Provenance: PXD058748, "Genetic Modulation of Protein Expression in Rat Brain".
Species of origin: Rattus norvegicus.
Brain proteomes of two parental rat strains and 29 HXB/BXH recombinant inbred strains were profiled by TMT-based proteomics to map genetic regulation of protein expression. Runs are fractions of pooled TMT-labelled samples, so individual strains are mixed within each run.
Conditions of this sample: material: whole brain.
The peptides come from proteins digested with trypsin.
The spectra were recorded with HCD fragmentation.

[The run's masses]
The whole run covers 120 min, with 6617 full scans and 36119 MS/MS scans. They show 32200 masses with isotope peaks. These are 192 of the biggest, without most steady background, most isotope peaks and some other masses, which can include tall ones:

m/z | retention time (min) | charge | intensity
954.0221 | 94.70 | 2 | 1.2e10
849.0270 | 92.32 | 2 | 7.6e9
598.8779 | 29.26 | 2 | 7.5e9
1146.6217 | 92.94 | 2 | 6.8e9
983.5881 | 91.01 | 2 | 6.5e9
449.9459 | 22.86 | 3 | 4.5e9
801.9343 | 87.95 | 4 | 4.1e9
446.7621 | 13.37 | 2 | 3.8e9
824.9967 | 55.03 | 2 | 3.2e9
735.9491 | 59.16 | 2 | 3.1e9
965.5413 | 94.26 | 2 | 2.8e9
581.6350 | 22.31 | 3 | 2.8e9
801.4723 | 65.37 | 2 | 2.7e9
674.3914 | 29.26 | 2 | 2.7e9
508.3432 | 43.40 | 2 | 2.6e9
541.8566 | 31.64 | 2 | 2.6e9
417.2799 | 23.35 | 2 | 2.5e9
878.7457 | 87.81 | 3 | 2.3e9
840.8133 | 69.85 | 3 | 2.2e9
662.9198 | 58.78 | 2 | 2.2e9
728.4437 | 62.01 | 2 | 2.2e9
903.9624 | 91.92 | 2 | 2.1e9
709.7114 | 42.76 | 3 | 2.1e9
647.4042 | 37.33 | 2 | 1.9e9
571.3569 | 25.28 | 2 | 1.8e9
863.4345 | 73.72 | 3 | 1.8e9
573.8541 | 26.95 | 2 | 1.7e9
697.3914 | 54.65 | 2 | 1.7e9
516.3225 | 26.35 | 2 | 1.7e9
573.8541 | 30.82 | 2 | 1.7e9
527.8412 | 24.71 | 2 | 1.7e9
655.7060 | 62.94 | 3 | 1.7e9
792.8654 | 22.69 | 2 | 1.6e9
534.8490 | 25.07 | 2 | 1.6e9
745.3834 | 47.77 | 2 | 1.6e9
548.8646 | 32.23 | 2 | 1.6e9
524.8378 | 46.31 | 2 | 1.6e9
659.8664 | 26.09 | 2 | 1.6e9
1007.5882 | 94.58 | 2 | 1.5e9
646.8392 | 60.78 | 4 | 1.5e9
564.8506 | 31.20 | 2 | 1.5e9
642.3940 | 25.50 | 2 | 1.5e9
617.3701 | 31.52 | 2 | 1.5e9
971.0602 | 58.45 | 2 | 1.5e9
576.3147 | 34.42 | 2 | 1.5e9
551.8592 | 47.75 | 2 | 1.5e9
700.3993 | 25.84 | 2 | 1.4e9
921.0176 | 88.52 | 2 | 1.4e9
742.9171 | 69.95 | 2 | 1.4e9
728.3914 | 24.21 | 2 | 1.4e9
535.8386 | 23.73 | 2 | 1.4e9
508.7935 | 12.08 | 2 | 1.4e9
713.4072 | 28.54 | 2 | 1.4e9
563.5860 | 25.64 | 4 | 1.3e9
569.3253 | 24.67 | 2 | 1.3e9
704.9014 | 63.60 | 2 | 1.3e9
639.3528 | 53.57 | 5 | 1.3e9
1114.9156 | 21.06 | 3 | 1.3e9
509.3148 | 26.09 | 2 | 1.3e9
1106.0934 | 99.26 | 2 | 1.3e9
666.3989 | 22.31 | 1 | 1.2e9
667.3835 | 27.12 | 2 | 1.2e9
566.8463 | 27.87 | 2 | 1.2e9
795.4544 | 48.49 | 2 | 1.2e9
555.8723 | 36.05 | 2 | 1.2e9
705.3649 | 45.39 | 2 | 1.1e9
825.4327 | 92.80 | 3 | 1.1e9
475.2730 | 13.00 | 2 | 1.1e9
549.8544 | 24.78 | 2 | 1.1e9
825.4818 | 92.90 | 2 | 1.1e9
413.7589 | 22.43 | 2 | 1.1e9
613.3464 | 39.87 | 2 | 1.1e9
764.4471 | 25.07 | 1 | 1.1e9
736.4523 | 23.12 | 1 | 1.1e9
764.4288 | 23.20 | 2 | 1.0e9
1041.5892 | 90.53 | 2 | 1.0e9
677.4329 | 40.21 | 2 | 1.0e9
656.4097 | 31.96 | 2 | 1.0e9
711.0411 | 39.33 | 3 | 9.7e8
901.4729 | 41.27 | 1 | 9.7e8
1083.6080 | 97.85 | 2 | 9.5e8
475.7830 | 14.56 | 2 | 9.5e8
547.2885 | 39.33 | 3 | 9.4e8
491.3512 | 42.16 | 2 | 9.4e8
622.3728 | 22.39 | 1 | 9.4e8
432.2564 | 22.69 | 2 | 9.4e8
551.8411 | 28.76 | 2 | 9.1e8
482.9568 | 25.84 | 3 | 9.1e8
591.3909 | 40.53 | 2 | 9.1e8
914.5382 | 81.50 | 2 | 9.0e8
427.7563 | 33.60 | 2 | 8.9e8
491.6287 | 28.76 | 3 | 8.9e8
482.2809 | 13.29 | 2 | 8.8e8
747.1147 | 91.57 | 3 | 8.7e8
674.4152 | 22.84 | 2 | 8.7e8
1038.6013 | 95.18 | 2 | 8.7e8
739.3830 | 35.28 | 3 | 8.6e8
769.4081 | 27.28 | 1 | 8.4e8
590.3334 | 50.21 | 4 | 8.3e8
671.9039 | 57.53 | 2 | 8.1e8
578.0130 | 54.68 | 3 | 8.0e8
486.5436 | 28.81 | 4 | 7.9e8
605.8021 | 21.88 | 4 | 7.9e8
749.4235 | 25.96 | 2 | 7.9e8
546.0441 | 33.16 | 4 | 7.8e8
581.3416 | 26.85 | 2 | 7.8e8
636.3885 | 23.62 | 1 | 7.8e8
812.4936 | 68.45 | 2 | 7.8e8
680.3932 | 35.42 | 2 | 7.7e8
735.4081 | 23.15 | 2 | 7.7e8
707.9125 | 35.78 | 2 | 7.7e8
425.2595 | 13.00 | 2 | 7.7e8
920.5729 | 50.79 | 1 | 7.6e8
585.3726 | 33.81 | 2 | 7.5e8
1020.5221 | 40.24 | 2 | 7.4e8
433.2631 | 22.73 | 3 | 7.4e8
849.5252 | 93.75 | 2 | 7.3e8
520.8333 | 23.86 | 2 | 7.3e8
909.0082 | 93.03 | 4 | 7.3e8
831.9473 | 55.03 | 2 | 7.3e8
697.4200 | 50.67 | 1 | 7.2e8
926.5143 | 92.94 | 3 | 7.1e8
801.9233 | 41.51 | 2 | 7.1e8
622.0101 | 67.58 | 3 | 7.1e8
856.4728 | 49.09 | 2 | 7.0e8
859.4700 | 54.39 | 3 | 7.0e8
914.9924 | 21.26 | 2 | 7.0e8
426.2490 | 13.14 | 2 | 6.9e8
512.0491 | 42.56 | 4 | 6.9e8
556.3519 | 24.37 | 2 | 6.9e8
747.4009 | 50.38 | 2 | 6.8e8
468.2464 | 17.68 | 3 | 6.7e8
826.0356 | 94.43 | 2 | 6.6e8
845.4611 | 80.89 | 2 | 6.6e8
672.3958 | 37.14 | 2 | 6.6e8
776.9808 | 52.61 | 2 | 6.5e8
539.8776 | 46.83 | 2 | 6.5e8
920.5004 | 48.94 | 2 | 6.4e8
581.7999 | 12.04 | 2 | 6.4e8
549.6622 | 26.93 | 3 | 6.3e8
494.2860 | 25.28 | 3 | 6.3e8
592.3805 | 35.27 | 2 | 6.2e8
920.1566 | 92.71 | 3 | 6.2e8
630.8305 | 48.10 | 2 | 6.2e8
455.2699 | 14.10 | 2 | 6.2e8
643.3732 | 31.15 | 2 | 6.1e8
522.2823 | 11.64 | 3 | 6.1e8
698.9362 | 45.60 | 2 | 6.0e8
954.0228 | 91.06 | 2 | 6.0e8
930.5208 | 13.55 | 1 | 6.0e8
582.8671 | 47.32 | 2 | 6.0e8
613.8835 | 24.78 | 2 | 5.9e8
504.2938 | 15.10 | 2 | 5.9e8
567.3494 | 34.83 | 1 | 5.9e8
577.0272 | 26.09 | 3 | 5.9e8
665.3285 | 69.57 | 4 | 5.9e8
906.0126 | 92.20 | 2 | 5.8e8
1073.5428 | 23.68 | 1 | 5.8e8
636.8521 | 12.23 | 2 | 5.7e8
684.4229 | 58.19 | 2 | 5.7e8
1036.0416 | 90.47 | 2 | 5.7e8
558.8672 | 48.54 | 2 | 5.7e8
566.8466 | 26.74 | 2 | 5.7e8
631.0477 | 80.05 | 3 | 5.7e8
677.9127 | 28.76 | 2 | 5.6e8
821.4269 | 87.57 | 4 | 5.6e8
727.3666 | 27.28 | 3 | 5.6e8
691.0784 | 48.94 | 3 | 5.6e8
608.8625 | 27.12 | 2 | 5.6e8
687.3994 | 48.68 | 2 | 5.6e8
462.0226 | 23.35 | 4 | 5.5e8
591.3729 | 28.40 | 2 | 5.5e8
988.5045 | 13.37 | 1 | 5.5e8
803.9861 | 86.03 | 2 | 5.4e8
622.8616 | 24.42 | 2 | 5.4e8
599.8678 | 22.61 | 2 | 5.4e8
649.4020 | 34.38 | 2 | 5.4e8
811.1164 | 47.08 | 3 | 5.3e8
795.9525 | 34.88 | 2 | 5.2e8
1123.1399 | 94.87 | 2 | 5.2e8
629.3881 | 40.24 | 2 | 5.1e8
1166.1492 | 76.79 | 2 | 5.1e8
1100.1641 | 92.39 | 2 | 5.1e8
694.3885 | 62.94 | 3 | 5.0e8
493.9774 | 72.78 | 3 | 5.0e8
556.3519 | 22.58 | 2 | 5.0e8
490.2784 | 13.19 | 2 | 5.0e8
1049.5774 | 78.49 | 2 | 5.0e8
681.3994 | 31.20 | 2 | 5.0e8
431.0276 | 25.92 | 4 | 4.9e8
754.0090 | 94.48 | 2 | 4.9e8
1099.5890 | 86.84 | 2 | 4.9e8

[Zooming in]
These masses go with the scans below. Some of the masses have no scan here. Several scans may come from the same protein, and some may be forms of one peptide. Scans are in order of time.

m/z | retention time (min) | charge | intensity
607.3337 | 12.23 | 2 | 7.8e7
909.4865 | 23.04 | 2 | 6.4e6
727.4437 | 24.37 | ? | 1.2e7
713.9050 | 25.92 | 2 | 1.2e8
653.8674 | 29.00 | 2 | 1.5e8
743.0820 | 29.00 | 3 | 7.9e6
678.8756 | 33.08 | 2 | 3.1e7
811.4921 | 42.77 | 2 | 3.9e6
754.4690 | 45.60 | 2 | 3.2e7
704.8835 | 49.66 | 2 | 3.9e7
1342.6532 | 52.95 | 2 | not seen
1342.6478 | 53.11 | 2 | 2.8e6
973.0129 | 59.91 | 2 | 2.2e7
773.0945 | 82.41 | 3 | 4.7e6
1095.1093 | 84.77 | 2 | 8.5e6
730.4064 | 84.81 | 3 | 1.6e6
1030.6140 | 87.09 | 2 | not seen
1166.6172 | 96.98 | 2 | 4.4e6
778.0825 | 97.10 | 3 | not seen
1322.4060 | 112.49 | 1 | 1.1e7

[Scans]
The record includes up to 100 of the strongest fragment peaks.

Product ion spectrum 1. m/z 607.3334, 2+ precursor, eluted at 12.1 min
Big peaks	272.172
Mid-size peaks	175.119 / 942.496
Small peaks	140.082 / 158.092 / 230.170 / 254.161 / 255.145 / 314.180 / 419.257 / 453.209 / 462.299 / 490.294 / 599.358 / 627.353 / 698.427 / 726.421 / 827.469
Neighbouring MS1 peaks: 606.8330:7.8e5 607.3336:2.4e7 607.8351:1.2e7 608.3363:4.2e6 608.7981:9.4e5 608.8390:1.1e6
Candidates, best first:
- (+304.21)-NAHVTDPR [99%]
Annotation:
m/z 158.092: y1-NH3
m/z 175.119: y1
m/z 254.161: y2-H2O
m/z 255.145: y2-NH3
m/z 272.172: y2
m/z 419.257: b1
m/z 453.209: int(HVTD)
m/z 462.299: a2
m/z 490.294: b2
m/z 599.358: a3
m/z 627.353: b3
m/z 698.427: a4
m/z 726.421: b4
m/z 827.469: b5
m/z 942.496: b6

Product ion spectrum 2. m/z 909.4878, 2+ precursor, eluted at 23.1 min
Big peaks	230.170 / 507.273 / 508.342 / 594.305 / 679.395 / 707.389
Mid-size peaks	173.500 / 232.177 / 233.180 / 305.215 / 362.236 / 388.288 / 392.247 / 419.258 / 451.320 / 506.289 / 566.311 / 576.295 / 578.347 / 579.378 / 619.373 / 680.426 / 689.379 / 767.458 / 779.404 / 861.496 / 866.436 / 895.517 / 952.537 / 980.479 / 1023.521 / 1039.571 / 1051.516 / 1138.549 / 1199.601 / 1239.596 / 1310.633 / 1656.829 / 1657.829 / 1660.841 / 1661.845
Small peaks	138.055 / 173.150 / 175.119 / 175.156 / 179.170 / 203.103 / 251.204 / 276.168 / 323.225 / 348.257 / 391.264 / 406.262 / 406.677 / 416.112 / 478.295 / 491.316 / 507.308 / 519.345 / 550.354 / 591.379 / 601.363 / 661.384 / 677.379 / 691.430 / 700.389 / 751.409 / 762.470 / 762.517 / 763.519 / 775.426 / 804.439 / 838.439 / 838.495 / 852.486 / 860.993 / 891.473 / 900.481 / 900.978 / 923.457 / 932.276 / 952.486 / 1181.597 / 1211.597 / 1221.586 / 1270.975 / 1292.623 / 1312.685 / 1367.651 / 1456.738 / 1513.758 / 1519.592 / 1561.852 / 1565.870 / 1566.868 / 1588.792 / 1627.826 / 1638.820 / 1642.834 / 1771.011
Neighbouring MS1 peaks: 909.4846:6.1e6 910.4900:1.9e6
Candidates, best first:
- (+304.21)-GGSLC(+57.02)SGGASTAGK(+304.21) [99%]
Annotation:
m/z 305.215: tag ion
m/z 362.236: b1
m/z 391.264: a2
m/z 419.258: b2
m/z 451.320: y1
m/z 478.295: a3
m/z 491.316: y2-NH3
m/z 506.289: b3
m/z 508.342: y2
m/z 579.378: y3
m/z 591.379: a4
m/z 601.363: b4-H2O
m/z 619.373: b4
m/z 680.426: y4
m/z 751.409: a5
m/z 767.458: y5
m/z 779.404: b5
m/z 838.439: a6
m/z 838.495: y6
m/z 866.436: b6
m/z 895.517: y7
m/z 900.481: p-H2O 2+
m/z 900.978: p-NH3 2+
m/z 923.457: b7
m/z 952.486: a8
m/z 952.537: y8
m/z 980.479: b8
m/z 1023.521: a9
m/z 1039.571: y9
m/z 1051.516: b9
m/z 1138.549: b10
m/z 1181.597: y10-H2O
m/z 1199.601: y10
m/z 1211.597: a11
m/z 1221.586: b11-H2O
m/z 1239.596: b11
m/z 1292.623: b12-H2O
m/z 1310.633: b12
m/z 1312.685: y11
m/z 1367.651: b13
m/z 1456.738: y13

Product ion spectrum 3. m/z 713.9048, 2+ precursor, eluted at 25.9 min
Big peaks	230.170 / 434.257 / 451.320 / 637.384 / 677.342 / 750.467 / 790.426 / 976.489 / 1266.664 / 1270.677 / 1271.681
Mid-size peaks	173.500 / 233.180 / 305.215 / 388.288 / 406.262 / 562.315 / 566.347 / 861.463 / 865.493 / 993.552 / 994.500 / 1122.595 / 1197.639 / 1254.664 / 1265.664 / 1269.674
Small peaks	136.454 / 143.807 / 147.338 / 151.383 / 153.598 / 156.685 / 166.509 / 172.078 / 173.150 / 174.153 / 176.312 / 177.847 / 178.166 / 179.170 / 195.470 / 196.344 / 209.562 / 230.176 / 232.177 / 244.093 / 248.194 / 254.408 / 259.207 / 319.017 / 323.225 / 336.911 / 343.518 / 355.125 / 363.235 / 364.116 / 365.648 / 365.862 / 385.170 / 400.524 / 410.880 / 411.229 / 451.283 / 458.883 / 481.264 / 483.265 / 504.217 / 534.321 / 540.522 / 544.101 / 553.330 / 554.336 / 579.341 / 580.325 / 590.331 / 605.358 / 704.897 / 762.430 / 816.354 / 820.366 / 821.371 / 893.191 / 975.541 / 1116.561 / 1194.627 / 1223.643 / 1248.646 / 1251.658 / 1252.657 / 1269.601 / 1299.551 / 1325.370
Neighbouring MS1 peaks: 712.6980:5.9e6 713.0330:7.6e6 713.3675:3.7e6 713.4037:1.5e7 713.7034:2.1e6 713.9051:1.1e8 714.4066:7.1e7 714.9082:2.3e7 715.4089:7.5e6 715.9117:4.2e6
Candidates, best first:
- (+304.21)-EQDIADK(+304.21) [99%]
Annotation:
m/z 244.093: int(QD)
m/z 305.215: tag ion
m/z 406.262: a1
m/z 434.257: b1
m/z 451.320: y1
m/z 534.321: a2
m/z 562.315: b2
m/z 566.347: y2
m/z 637.384: y3
m/z 677.342: b3
m/z 704.897: p-H2O 2+
m/z 750.467: y4
m/z 762.430: a4
m/z 790.426: b4
m/z 861.463: b5
m/z 865.493: y5
m/z 975.541: y6-H2O
m/z 976.489: b6
m/z 993.552: y6

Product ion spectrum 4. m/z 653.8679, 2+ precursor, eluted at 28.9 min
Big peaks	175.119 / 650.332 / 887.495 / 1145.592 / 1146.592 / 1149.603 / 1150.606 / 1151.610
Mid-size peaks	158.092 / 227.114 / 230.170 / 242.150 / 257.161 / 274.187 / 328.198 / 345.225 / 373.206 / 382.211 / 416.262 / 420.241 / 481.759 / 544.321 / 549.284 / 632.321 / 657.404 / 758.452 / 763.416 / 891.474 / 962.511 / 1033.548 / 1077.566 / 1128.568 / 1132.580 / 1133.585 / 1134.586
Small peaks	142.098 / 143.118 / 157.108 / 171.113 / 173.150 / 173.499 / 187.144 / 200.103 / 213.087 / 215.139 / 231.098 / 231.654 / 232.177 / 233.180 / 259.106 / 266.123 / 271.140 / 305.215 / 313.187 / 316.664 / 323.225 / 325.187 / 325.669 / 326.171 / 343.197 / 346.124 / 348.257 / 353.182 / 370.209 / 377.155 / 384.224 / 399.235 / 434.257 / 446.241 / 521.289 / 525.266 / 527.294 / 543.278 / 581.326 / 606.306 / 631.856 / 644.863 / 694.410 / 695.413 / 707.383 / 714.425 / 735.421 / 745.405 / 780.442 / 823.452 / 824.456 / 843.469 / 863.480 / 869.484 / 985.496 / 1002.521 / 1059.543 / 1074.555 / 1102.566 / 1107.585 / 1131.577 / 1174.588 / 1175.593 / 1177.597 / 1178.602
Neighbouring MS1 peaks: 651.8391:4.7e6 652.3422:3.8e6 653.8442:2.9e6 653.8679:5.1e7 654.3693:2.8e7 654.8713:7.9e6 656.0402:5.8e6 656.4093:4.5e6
Candidates, best first:
- (+304.21)-DETLQAAVR [99%]
Annotation:
m/z 143.118: int(AV-CO)
m/z 157.108: y1-H2O
m/z 158.092: y1-NH3
m/z 171.113: int(AV)
m/z 175.119: y1
m/z 187.144: int(TL-CO)
m/z 200.103: int(QA)
m/z 213.087: int(ET-H2O)
m/z 215.139: int(TL)
m/z 231.098: int(ET)
m/z 242.150: int(LQ)
m/z 257.161: y2-NH3
m/z 271.140: int(QAA)
m/z 274.187: y2
m/z 305.215: tag ion
m/z 313.187: int(LQA)
m/z 325.187: int(TLQ-H2O)
m/z 328.198: y3-NH3
m/z 343.197: int(TLQ)
m/z 345.225: y3
m/z 370.209: int(QAAV)
m/z 384.224: int(LQAA)
m/z 399.235: y4-NH3
m/z 416.262: y4
m/z 420.241: b1
m/z 521.289: a2
m/z 527.294: y5-NH3
m/z 544.321: y5
m/z 549.284: b2
m/z 632.321: b3-H2O
m/z 644.863: p-H2O 2+
m/z 650.332: b3
m/z 657.404: y6
m/z 735.421: a4
m/z 745.405: b4-H2O
m/z 758.452: y7
m/z 763.416: b4
m/z 863.480: a5
m/z 869.484: y8-H2O
m/z 887.495: y8
m/z 891.474: b5
m/z 962.511: b6
m/z 1033.548: b7

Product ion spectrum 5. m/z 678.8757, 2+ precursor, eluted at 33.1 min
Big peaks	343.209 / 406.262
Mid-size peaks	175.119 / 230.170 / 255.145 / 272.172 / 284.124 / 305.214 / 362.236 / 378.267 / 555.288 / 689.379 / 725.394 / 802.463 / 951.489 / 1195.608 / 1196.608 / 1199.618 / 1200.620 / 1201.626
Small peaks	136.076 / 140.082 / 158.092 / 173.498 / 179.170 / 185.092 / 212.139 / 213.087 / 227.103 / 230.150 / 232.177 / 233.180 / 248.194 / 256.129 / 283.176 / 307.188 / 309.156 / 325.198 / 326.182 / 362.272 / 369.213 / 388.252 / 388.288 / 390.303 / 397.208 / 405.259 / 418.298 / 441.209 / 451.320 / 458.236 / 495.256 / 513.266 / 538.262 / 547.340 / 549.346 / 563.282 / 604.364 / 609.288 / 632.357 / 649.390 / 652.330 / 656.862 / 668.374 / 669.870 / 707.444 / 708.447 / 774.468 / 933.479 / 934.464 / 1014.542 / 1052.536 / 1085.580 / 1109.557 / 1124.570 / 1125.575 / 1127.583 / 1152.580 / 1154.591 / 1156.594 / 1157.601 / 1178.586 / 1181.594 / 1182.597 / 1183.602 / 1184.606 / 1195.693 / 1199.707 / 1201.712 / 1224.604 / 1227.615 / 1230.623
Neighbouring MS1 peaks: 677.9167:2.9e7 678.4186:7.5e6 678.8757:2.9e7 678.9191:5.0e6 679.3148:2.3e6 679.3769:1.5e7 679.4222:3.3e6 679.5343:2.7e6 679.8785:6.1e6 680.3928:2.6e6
Candidates, best first:
- (+304.21)-TPEGLPDAPR [99%]
Annotation:
m/z 158.092: y1-NH3
m/z 175.119: y1
m/z 185.092: int(PD-CO)
m/z 213.087: int(PD)
m/z 227.103: int(PE)
m/z 255.145: y2-NH3
m/z 272.172: y2
m/z 284.124: int(PEG)
m/z 305.214: tag ion
m/z 325.198: y3-H2O
m/z 326.182: y3-NH3
m/z 343.209: y3
m/z 378.267: a1
m/z 397.208: int(PEGL)
m/z 406.262: b1
m/z 441.209: y4-NH3
m/z 458.236: y4
m/z 538.262: y5-NH3
m/z 555.288: y5
m/z 604.364: a3
m/z 609.288: int(PEGLPD)
m/z 632.357: b3
m/z 668.374: y6
m/z 669.870: p-H2O 2+
m/z 689.379: b4
m/z 725.394: y7
m/z 774.468: a5
m/z 802.463: b5
m/z 933.479: y9-H2O
m/z 934.464: y9-NH3
m/z 951.489: y9
m/z 1014.542: b7
m/z 1085.580: b8

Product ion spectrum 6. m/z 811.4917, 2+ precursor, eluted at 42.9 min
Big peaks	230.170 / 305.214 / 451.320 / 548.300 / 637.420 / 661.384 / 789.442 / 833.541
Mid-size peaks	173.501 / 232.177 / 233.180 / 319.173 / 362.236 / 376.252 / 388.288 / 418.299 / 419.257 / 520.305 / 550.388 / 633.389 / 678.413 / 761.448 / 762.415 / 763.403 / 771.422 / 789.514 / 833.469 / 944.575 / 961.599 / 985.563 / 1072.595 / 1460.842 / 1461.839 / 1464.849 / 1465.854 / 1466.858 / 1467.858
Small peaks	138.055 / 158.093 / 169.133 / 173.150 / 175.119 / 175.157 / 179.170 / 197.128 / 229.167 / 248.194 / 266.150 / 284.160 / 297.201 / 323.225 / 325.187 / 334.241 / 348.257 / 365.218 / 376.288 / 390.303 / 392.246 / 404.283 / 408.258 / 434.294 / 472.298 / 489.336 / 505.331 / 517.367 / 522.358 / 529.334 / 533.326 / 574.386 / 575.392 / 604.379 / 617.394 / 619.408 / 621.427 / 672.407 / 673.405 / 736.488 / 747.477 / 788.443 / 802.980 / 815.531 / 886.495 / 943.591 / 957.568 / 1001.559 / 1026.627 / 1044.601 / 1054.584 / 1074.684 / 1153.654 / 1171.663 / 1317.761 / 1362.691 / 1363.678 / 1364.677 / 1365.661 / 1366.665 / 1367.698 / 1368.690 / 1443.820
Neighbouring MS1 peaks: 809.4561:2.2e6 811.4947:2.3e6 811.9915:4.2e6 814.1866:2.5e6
Candidates, best first:
- (+304.21)-GGEIQPVSVK(+304.21) [99%]
Annotation:
m/z 169.133: int(PV-CO)
m/z 197.128: int(PV)
m/z 266.150: int(PVS-H2O)
m/z 284.160: int(PVS)
m/z 305.214: tag ion
m/z 325.187: int(QPV)
m/z 334.241: a1
m/z 362.236: b1
m/z 419.257: b2
m/z 434.294: y1-NH3
m/z 451.320: y1
m/z 472.298: y6-H2O 2+
m/z 520.305: a3
m/z 529.334: y7-NH3 2+
m/z 548.300: b3
m/z 550.388: y2
m/z 619.408: y3-H2O
m/z 633.389: a4
m/z 637.420: y3
m/z 661.384: b4
m/z 736.488: y4
m/z 761.448: a5
m/z 789.442: b5
m/z 802.980: p-NH3 2+
m/z 815.531: y5-H2O
m/z 833.541: y5
m/z 886.495: b6
m/z 943.591: y6-H2O
m/z 944.575: y6-NH3
m/z 957.568: a7
m/z 961.599: y6
m/z 985.563: b7
m/z 1044.601: a8
m/z 1054.584: b8-H2O
m/z 1072.595: b8
m/z 1074.684: y7
m/z 1153.654: b9-H2O
m/z 1171.663: b9

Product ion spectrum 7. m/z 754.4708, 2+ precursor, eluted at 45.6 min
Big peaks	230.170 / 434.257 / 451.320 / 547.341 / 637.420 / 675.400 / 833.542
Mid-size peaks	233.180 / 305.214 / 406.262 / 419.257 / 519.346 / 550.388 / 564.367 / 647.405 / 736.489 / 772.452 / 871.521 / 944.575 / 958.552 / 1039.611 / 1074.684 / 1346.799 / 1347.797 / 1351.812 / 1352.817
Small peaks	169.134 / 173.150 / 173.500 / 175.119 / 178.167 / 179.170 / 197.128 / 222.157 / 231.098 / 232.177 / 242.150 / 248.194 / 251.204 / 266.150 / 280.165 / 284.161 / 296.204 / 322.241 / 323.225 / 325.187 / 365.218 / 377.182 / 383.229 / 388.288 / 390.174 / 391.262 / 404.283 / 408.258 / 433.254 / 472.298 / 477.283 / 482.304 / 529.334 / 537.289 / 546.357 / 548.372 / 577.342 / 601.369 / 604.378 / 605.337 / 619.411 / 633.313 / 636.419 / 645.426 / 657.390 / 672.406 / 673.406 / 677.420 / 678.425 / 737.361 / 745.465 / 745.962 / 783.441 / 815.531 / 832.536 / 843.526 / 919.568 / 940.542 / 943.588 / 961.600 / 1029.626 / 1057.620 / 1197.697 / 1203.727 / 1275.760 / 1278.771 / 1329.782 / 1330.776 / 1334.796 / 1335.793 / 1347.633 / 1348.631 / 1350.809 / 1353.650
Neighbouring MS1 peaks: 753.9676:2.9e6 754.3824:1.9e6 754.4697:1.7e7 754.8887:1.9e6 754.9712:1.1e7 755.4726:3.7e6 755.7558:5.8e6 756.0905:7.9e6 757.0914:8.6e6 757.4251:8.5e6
Against scan 6, the neutral mass is about 114.04 Da lighter. Shared peaks include scan 6's y1, y2, y3, y4, y5, y6 and y7. Shifted by that mass: scan 6's b3 to 434.257 (b1 here), b4 to 547.341 (b2 here), b5 to 675.400 (b3 here), b6 to 772.452 (b4 here), b7 to 871.521 (b5 here).
Candidates, best first:
- (+304.21)-EIQPVSVK(+304.21) [99%]
Annotation:
m/z 169.134: int(PV-CO)
m/z 197.128: int(PV)
m/z 242.150: int(IQ)
m/z 266.150: int(PVS-H2O)
m/z 284.161: int(PVS)
m/z 305.214: tag ion
m/z 325.187: int(QPV)
m/z 383.229: int(PVSV)
m/z 406.262: a1
m/z 434.257: b1
m/z 451.320: y1
m/z 472.298: y6-H2O 2+
m/z 519.346: a2
m/z 529.334: b2-H2O
m/z 547.341: b2
m/z 550.388: y2
m/z 619.411: y3-H2O
m/z 637.420: y3
m/z 647.405: a3
m/z 657.390: b3-H2O
m/z 675.400: b3
m/z 736.489: y4
m/z 745.465: p-H2O 2+
m/z 745.962: p-NH3 2+
m/z 772.452: b4
m/z 815.531: y5-H2O
m/z 833.542: y5
m/z 843.526: a5
m/z 871.521: b5
m/z 940.542: b6-H2O
m/z 943.588: y6-H2O
m/z 944.575: y6-NH3
m/z 958.552: b6
m/z 961.600: y6
m/z 1029.626: a7
m/z 1039.611: b7-H2O
m/z 1057.620: b7
m/z 1074.684: y7

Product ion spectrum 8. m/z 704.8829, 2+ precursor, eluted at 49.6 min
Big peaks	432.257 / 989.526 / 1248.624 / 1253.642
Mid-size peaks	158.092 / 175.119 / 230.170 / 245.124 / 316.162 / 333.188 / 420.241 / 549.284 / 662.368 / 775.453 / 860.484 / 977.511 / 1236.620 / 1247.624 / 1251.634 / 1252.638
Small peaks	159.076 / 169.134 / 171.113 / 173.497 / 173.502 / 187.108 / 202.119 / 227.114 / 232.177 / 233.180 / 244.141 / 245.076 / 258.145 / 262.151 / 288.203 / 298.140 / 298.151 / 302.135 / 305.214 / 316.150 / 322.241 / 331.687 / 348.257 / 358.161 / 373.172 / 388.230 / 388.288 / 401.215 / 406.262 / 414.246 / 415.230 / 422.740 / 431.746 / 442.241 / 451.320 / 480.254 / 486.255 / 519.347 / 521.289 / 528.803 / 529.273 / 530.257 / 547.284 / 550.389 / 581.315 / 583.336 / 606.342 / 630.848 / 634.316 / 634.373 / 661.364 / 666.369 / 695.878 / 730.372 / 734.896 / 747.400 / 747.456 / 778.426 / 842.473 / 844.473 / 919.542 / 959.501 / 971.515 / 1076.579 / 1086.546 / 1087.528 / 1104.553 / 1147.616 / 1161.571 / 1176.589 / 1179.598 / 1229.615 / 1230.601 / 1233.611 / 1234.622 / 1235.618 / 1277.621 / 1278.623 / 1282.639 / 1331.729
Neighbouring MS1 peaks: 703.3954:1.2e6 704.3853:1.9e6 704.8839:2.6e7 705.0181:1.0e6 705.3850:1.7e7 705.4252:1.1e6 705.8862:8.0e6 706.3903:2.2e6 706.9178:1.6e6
Candidates, best first:
- (+304.21)-DEILSDVASR [99%]
Annotation:
m/z 158.092: y1-NH3
m/z 159.076: int(AS)
m/z 171.113: int(VA)
m/z 175.119: y1
m/z 244.141: y2-H2O
m/z 245.124: y2-NH3
m/z 258.145: int(VAS)
m/z 262.151: y2
m/z 298.140: int(LSD-H2O)
m/z 302.135: int(SDV)
m/z 305.214: tag ion
m/z 316.150: int(LSD)
m/z 316.162: y3-NH3
m/z 333.188: y3
m/z 373.172: int(SDVA)
m/z 414.246: y4-H2O
m/z 415.230: y4-NH3
m/z 420.241: b1
m/z 432.257: y4
m/z 521.289: a2
m/z 529.273: y5-H2O
m/z 530.257: y5-NH3
m/z 547.284: y5
m/z 549.284: b2
m/z 634.316: y6
m/z 634.373: a3
m/z 662.368: b3
m/z 695.878: p-H2O 2+
m/z 730.372: y7-NH3
m/z 747.400: y7
m/z 747.456: a4
m/z 775.453: b4
m/z 842.473: y8-H2O
m/z 844.473: b5-H2O
m/z 860.484: y8
m/z 959.501: b6-H2O
m/z 971.515: y9-H2O
m/z 977.511: b6
m/z 989.526: y9
m/z 1076.579: b7
m/z 1147.616: b8

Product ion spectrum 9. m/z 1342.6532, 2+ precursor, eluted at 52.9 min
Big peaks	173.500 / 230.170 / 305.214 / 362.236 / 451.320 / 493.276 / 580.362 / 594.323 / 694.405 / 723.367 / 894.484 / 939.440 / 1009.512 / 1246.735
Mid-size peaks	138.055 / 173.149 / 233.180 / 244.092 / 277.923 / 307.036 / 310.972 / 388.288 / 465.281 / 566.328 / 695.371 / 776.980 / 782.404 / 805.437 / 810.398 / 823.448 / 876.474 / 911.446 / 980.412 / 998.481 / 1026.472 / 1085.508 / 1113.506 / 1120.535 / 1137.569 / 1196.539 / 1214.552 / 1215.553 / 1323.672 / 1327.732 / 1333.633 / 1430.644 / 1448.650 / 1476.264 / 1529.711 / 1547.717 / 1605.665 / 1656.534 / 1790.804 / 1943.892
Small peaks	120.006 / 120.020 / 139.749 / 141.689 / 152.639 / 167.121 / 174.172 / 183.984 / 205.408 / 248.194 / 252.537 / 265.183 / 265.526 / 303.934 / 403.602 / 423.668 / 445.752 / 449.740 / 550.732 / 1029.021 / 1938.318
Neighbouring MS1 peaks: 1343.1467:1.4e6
Candidates, best first:
- (+304.21)-GMTESESSTFSVQDAENEK(+304.21) [90%]
Annotation:
m/z 244.092: int(QD)
m/z 305.214: tag ion
m/z 362.236: b1
m/z 451.320: y1
m/z 465.281: a2
m/z 493.276: b2
m/z 566.328: a3
m/z 580.362: y2
m/z 594.323: b3
m/z 694.405: y3
m/z 695.371: a4
m/z 723.367: b4
m/z 782.404: a5
m/z 805.437: y4-H2O
m/z 810.398: b5
m/z 823.448: y4
m/z 876.474: y5-H2O
m/z 894.484: y5
m/z 911.446: a6
m/z 939.440: b6
m/z 998.481: a7
m/z 1009.512: y6
m/z 1026.472: b7
m/z 1085.508: a8
m/z 1113.506: b8
m/z 1120.535: y7-NH3
m/z 1137.569: y7
m/z 1196.539: b9-H2O
m/z 1214.552: b9
m/z 1323.672: y9
m/z 1333.633: p-H2O 2+
m/z 1430.644: b11-H2O
m/z 1448.650: b11
m/z 1529.711: b12-H2O
m/z 1547.717: b12
m/z 1790.804: b14

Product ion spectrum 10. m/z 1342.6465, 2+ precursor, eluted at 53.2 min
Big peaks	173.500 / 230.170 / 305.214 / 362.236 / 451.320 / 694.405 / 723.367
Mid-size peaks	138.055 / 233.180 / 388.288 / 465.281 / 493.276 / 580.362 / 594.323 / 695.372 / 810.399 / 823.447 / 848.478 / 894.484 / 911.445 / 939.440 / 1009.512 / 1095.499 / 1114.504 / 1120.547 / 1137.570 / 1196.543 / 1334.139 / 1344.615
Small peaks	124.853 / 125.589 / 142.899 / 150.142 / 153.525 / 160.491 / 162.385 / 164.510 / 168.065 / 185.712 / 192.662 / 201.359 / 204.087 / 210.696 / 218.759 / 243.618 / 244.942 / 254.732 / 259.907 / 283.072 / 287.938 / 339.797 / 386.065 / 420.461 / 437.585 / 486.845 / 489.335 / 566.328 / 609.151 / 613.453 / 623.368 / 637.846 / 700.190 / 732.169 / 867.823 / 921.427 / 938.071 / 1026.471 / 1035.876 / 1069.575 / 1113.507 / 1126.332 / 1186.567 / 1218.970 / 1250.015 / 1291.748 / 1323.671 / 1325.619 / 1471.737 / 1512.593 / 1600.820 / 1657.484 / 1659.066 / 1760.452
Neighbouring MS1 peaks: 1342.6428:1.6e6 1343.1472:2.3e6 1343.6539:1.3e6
Same precursor as scan 9 and at about the same time. Recurring here: that scan's y1, y2, y3, y4, y5, y6, y7 and y9.
Candidates, best first:
- (+304.21)-GMTESESSTFSVQDAENEK(+304.21) [99%]
Annotation:
m/z 305.214: tag ion
m/z 362.236: b1
m/z 451.320: y1
m/z 465.281: a2
m/z 493.276: b2
m/z 566.328: a3
m/z 580.362: y2
m/z 594.323: b3
m/z 694.405: y3
m/z 695.372: a4
m/z 723.367: b4
m/z 810.399: b5
m/z 823.447: y4
m/z 894.484: y5
m/z 911.445: a6
m/z 921.427: b6-H2O
m/z 939.440: b6
m/z 1009.512: y6
m/z 1026.471: b7
m/z 1095.499: b8-H2O
m/z 1113.507: b8
m/z 1114.504: b8 isotope
m/z 1120.547: y7-NH3
m/z 1137.570: y7
m/z 1196.543: b9-H2O
m/z 1323.671: y9
m/z 1334.139: p-NH3 2+

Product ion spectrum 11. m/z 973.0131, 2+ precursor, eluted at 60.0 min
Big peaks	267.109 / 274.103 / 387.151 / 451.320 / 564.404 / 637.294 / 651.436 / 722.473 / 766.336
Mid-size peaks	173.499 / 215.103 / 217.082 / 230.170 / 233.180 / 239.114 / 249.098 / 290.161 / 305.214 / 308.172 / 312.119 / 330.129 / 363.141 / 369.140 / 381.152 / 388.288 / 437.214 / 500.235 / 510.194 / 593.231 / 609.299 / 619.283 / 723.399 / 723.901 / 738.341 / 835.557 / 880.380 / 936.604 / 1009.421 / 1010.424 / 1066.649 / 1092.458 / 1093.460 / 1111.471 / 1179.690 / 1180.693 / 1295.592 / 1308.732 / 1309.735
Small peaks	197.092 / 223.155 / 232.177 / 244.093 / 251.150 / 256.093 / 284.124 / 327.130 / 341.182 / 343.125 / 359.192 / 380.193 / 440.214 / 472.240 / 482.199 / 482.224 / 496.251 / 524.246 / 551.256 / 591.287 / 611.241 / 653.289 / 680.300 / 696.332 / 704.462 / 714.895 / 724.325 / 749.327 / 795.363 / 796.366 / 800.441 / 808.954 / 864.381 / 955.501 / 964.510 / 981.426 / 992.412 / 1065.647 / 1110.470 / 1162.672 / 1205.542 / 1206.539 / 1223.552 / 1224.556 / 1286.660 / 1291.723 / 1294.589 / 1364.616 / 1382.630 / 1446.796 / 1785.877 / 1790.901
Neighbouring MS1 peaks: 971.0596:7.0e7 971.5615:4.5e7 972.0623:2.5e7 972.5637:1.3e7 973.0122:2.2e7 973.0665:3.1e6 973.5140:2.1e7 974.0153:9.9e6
Candidates, best first:
- (+42.01)-ATDGLHENETLASLK(+304.21) [99%]
Annotation:
m/z 197.092: b2-H2O
m/z 215.103: b2
m/z 217.082: int(TD)
m/z 223.155: int(LH-CO)
m/z 239.114: int(HE-CO)
m/z 244.093: int(EN)
m/z 249.098: int(HE-H2O)
m/z 251.150: int(LH)
m/z 256.093: int(TDG-H2O)
m/z 267.109: int(HE)
m/z 274.103: int(TDG)
m/z 305.214: tag ion
m/z 308.172: int(GLH)
m/z 312.119: b3-H2O
m/z 330.129: b3
m/z 363.141: int(HEN-H2O)
m/z 369.140: b4-H2O
m/z 380.193: int(LHE)
m/z 381.152: int(HEN)
m/z 387.151: b4
m/z 437.214: int(GLHE)
m/z 451.320: y1
m/z 472.240: a5
m/z 482.224: b5-H2O
m/z 500.235: b5
m/z 510.194: int(HENE)
m/z 564.404: y2
m/z 609.299: a6
m/z 619.283: b6-H2O
m/z 637.294: b6
m/z 651.436: y3
m/z 704.462: y4-H2O
m/z 722.473: y4
m/z 723.399: y10 2+
m/z 738.341: a7
m/z 766.336: b7
m/z 835.557: y5
m/z 880.380: b8
m/z 936.604: y6
m/z 981.426: a9
m/z 1009.421: b9
m/z 1065.647: y7
m/z 1066.649: y7 isotope
m/z 1092.458: b10-H2O
m/z 1093.460: b10-H2O isotope
m/z 1110.470: b10
m/z 1162.672: y8-NH3
m/z 1179.690: y8
m/z 1180.693: y8 isotope
m/z 1205.542: b11-H2O
m/z 1206.539: b11-H2O isotope
m/z 1223.552: b11
m/z 1224.556: b11 isotope
m/z 1294.589: b12
m/z 1308.732: y9

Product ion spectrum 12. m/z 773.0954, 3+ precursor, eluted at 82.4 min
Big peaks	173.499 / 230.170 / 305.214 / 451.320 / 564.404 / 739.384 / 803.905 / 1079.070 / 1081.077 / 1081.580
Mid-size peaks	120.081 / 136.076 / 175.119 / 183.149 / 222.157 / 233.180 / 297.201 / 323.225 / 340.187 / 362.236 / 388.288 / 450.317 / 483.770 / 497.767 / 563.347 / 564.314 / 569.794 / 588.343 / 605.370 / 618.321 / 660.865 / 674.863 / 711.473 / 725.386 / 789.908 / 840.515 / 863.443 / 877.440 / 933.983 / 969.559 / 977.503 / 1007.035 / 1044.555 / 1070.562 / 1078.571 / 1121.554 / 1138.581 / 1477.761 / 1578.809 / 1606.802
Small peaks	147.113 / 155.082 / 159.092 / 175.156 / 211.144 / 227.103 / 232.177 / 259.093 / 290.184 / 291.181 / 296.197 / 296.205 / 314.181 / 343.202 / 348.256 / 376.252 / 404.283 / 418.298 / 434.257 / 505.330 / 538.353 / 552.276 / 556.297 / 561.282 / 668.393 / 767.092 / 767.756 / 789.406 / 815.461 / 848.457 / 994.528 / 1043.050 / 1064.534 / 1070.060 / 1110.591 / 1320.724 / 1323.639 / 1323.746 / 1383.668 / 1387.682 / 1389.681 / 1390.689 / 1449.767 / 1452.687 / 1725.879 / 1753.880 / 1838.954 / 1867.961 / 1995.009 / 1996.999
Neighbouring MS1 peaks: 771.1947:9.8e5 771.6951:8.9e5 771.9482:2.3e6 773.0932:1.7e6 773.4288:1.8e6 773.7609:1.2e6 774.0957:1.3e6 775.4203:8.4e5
Candidates, best first:
- (+304.21)-GSRPYESGPLEEFLK(+304.21) [99%]
Annotation:
m/z 120.081: immonium F
m/z 136.076: immonium Y
m/z 155.082: int(GP)
m/z 183.149: int(PL-CO)
m/z 211.144: int(PL)
m/z 259.093: int(EE)
m/z 305.214: tag ion
m/z 340.187: int(PLE)
m/z 343.202: b4-NH3 2+
m/z 362.236: b1
m/z 451.320: y1
m/z 497.767: b6 2+
m/z 561.282: b8-NH3 2+
m/z 564.404: y2
m/z 569.794: b8 2+
m/z 588.343: b3-NH3
m/z 605.370: b3
m/z 618.321: b9 2+
m/z 674.863: b10 2+
m/z 711.473: y3
m/z 739.384: b11 2+
m/z 767.092: p-H2O 3+
m/z 803.905: b12 2+
m/z 840.515: y4
m/z 848.457: b5-NH3
m/z 877.440: b13 2+
m/z 933.983: b14 2+
m/z 969.559: y5
m/z 977.503: b6-NH3
m/z 994.528: b6
m/z 1064.534: b7-NH3
m/z 1110.591: a8
m/z 1121.554: b8-NH3
m/z 1138.581: b8
m/z 1323.746: y9
m/z 1449.767: a11
m/z 1477.761: b11
m/z 1578.809: a12
m/z 1606.802: b12
m/z 1725.879: a13
m/z 1753.880: b13

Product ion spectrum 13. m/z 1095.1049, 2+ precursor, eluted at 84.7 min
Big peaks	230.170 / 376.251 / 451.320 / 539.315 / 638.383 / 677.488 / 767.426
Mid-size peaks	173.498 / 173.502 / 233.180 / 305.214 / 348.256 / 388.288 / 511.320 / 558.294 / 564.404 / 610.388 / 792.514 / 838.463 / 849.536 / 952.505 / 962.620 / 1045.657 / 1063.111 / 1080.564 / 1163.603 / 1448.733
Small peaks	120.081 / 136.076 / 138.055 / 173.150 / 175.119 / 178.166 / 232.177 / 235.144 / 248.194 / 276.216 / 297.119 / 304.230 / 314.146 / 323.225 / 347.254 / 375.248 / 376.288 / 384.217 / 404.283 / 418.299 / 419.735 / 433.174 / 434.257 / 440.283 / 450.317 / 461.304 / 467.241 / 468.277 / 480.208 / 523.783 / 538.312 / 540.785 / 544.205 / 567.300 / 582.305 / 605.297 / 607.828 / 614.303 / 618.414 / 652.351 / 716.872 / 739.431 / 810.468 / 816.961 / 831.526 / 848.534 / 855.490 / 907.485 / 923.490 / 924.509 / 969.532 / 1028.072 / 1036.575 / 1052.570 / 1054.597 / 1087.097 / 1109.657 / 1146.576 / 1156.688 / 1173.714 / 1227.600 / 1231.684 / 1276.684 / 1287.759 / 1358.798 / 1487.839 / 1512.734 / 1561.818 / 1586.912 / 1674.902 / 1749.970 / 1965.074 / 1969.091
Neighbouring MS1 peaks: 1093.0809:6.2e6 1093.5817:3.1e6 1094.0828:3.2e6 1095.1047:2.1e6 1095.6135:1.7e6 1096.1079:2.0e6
Candidates, best first:
- (+304.21)-AYVEANQM(+15.99)LGDLIK(+304.21) [99%]
Annotation:
m/z 136.076: immonium Y
m/z 305.214: tag ion
m/z 314.146: int(ANQ)
m/z 348.256: a1
m/z 376.251: b1
m/z 433.174: int(M(+15.99)LGD)
m/z 451.320: y1
m/z 511.320: a2
m/z 539.315: b2
m/z 564.404: y2
m/z 610.388: a3
m/z 638.383: b3
m/z 677.488: y3
m/z 739.431: a4
m/z 767.426: b4
m/z 792.514: y4
m/z 810.468: a5
m/z 831.526: y5-H2O
m/z 838.463: b5
m/z 849.536: y5
m/z 907.485: y13 2+
m/z 924.509: a6
m/z 952.505: b6
m/z 962.620: y6
m/z 1045.657: y7-CH4SO
m/z 1052.570: a7
m/z 1063.111: p-CH4SO 2+
m/z 1080.564: b7
m/z 1109.657: y7
m/z 1163.603: b8-CH4SO
m/z 1173.714: y8-CH4SO
m/z 1227.600: b8
m/z 1276.684: b9-CH4SO
m/z 1287.759: y9-CH4SO
m/z 1358.798: y10-CH4SO
m/z 1448.733: b11-CH4SO
m/z 1487.839: y11-CH4SO
m/z 1512.734: b11
m/z 1561.818: b12-CH4SO
m/z 1586.912: y12-CH4SO
m/z 1674.902: b13-CH4SO
m/z 1749.970: y13-CH4SO

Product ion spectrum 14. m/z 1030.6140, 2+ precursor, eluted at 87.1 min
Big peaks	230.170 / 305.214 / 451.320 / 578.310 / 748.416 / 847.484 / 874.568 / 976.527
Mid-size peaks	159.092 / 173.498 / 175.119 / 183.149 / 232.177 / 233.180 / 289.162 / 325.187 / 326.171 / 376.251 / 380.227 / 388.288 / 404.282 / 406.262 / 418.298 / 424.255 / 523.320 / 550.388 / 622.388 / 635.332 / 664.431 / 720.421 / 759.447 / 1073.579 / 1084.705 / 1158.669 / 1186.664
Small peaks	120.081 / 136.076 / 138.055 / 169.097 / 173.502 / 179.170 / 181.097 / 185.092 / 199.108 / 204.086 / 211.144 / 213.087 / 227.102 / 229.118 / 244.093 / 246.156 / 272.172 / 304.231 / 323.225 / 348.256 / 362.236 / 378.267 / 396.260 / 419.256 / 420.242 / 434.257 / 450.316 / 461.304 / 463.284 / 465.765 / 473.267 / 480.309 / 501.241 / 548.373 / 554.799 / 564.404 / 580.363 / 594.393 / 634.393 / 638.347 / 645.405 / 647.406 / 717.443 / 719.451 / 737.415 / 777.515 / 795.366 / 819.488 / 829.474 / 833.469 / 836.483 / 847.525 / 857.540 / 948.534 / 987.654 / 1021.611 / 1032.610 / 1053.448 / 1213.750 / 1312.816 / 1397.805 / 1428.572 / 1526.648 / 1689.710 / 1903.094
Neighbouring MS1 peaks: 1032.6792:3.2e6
Candidates, best first:
- (+304.21)-TGDGIVEPIPLNVK(+304.21) [99%]
Annotation:
m/z 183.149: int(PI-CO)
m/z 199.108: int(EP-CO)
m/z 211.144: int(PI)
m/z 227.102: int(EP)
m/z 229.118: int(VE)
m/z 305.214: tag ion
m/z 325.187: int(PLN)
m/z 326.171: int(VEP)
m/z 378.267: a1
m/z 406.262: b1
m/z 424.255: int(PLNV)
m/z 451.320: y1
m/z 463.284: b2
m/z 550.388: y2
m/z 578.310: b3
m/z 634.393: int(PIPLNV)
m/z 635.332: b4
m/z 647.406: y3-NH3
m/z 664.431: y3
m/z 720.421: a5
m/z 748.416: b5
m/z 777.515: y4
m/z 819.488: a6
m/z 829.474: b6-H2O
m/z 847.484: b6
m/z 857.540: y5-NH3
m/z 874.568: y5
m/z 948.534: a7
m/z 976.527: b7
m/z 987.654: y6
m/z 1021.611: p-H2O 2+
m/z 1073.579: b8
m/z 1084.705: y7
m/z 1158.669: a9
m/z 1186.664: b9
m/z 1213.750: y8
m/z 1312.816: y9

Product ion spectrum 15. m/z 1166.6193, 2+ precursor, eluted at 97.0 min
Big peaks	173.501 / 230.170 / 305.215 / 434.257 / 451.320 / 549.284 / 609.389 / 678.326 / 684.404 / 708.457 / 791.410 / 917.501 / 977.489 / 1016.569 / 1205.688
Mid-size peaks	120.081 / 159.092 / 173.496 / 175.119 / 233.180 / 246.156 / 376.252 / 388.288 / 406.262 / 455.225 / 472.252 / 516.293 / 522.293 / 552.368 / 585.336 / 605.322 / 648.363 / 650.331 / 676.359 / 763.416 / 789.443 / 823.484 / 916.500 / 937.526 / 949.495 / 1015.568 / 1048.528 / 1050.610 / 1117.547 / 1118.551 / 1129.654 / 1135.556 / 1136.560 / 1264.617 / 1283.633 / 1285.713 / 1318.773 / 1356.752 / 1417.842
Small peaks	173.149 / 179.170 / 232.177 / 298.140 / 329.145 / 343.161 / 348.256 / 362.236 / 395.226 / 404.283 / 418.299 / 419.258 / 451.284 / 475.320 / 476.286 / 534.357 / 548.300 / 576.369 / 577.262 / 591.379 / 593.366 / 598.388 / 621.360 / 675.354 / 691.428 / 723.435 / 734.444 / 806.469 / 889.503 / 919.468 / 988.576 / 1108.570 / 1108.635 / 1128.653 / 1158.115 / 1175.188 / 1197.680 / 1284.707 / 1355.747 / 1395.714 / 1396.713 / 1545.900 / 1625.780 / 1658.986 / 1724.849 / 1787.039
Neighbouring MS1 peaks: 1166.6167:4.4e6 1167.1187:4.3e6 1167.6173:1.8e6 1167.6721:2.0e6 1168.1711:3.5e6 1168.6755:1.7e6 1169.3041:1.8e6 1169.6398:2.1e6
Candidates, best first:
- (+304.21)-EDELWASFLNDVGTK(+304.21) [99%]
Annotation:
m/z 120.081: immonium F
m/z 159.092: immonium W
m/z 305.215: tag ion
m/z 329.145: int(NDV)
m/z 343.161: int(LND)
m/z 406.262: a1
m/z 434.257: b1
m/z 451.320: y1
m/z 534.357: y2-H2O
m/z 549.284: b2
m/z 552.368: y2
m/z 591.379: y3-H2O
m/z 609.389: y3
m/z 650.331: a3
m/z 678.326: b3
m/z 691.428: y4-NH3
m/z 708.457: y4
m/z 763.416: a4
m/z 791.410: b4
m/z 823.484: y5
m/z 937.526: y6
m/z 949.495: a5
m/z 977.489: b5
m/z 1048.528: b6
m/z 1050.610: y7
m/z 1117.547: b7-H2O
m/z 1118.551: b7-H2O isotope
m/z 1135.556: b7
m/z 1136.560: b7 isotope
m/z 1158.115: p-NH3 2+
m/z 1197.680: y8
m/z 1264.617: b8-H2O
m/z 1284.707: y9
m/z 1355.747: y10
m/z 1395.714: b9
m/z 1396.713: b9 isotope

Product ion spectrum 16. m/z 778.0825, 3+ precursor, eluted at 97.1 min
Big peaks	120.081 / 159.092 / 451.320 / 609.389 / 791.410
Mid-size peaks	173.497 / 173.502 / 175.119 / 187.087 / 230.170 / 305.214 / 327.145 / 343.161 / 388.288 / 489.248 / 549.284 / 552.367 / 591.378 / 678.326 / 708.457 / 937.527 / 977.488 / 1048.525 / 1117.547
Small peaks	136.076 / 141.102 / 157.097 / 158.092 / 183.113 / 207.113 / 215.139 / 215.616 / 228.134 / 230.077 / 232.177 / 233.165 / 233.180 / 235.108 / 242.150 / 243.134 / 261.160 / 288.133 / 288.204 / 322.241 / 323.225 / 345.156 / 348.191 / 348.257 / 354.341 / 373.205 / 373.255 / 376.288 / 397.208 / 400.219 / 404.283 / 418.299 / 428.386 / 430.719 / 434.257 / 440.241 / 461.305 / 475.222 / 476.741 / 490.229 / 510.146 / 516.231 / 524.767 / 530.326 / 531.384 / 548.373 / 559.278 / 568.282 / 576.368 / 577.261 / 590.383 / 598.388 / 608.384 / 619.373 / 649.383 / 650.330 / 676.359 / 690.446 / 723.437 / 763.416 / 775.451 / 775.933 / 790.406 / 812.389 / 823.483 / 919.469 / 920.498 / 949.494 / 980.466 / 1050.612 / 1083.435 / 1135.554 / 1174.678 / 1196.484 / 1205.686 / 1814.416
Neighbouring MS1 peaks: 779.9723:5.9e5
The same neutral mass as scan 15, at another charge and at about the same time. The peaks in common include that scan's b7, y1, y2, y3, y4, y5, y6 and y7.
Candidates, best first:
- (+304.21)-EDELWASFLNDVGTK(+304.21) [99%]
Annotation:
m/z 120.081: immonium F
m/z 157.097: int(VG)
m/z 159.092: immonium W
m/z 207.113: int(SF-CO)
m/z 215.139: int(EL-CO)
m/z 228.134: int(LN)
m/z 230.077: int(ND)
m/z 233.165: int(FL-CO)
m/z 235.108: int(SF)
m/z 243.134: int(EL)
m/z 261.160: int(FL)
m/z 305.214: tag ion
m/z 327.145: int(WAS-H2O)
m/z 343.161: int(LND)
m/z 345.156: int(WAS)
m/z 348.191: int(SFL)
m/z 434.257: b1
m/z 451.320: y1
m/z 490.229: int(FLND)
m/z 549.284: b2
m/z 552.367: y2
m/z 591.378: y3-H2O
m/z 609.389: y3
m/z 650.330: a3
m/z 678.326: b3
m/z 690.446: y4-H2O
m/z 708.457: y4
m/z 763.416: a4
m/z 791.410: b4
m/z 823.483: y5
m/z 920.498: y6-NH3
m/z 937.527: y6
m/z 949.494: a5
m/z 977.488: b5
m/z 1048.525: b6
m/z 1050.612: y7
m/z 1117.547: b7-H2O
m/z 1135.554: b7

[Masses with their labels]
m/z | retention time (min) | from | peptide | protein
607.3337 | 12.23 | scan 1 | (+304.21)-NAHVTDPR | Ndufa6
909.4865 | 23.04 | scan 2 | (+304.21)-GGSLC(+57.02)SGGASTAGK(+304.21) | Ubr3
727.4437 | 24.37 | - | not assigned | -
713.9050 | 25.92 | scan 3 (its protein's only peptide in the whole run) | (+304.21)-EQDIADK(+304.21) | Slc12a2 (rests on one peptide)
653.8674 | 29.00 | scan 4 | (+304.21)-DETLQAAVR | Pnpla8
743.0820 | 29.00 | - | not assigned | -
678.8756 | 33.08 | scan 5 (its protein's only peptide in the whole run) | (+304.21)-TPEGLPDAPR | Sorl1 (rests on one peptide)
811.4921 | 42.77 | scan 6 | (+304.21)-GGEIQPVSVK(+304.21) | Hspe1
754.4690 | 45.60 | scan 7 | (+304.21)-EIQPVSVK(+304.21) | Hspe1
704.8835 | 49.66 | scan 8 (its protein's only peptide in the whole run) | (+304.21)-DEILSDVASR | Atg4b (rests on one peptide)
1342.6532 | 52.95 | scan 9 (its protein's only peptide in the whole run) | (+304.21)-GMTESESSTFSVQDAENEK(+304.21) | Slc39a10 (rests on one peptide)
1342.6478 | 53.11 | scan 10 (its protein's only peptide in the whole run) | (+304.21)-GMTESESSTFSVQDAENEK(+304.21) | Slc39a10 (rests on one peptide)
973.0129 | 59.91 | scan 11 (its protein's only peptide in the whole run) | (+42.01)-ATDGLHENETLASLK(+304.21) | Gnb5 (rests on one peptide)
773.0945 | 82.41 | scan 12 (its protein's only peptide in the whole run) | (+304.21)-GSRPYESGPLEEFLK(+304.21) | Pla2g6 (rests on one peptide)
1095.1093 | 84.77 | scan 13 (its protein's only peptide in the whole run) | (+304.21)-AYVEANQM(+15.99)LGDLIK(+304.21) | Pc (rests on one peptide)
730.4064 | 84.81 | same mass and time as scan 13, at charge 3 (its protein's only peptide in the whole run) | (+304.21)-AYVEANQM(+15.99)LGDLIK(+304.21) | Pc (rests on one peptide)
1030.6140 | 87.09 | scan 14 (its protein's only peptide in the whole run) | (+304.21)-TGDGIVEPIPLNVK(+304.21) | Gpatch11 (rests on one peptide)
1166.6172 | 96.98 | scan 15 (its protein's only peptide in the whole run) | (+304.21)-EDELWASFLNDVGTK(+304.21) | Cfdp1 (rests on one peptide)
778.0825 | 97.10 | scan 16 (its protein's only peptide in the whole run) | (+304.21)-EDELWASFLNDVGTK(+304.21) | Cfdp1 (rests on one peptide)
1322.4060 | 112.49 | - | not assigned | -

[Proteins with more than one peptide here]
- Scans 6 and 7: 2 peptides of 10 kDa heat shock protein, mitochondrial (Hspe1, P26772). These scans cover residues 57-66 of its 102 residues.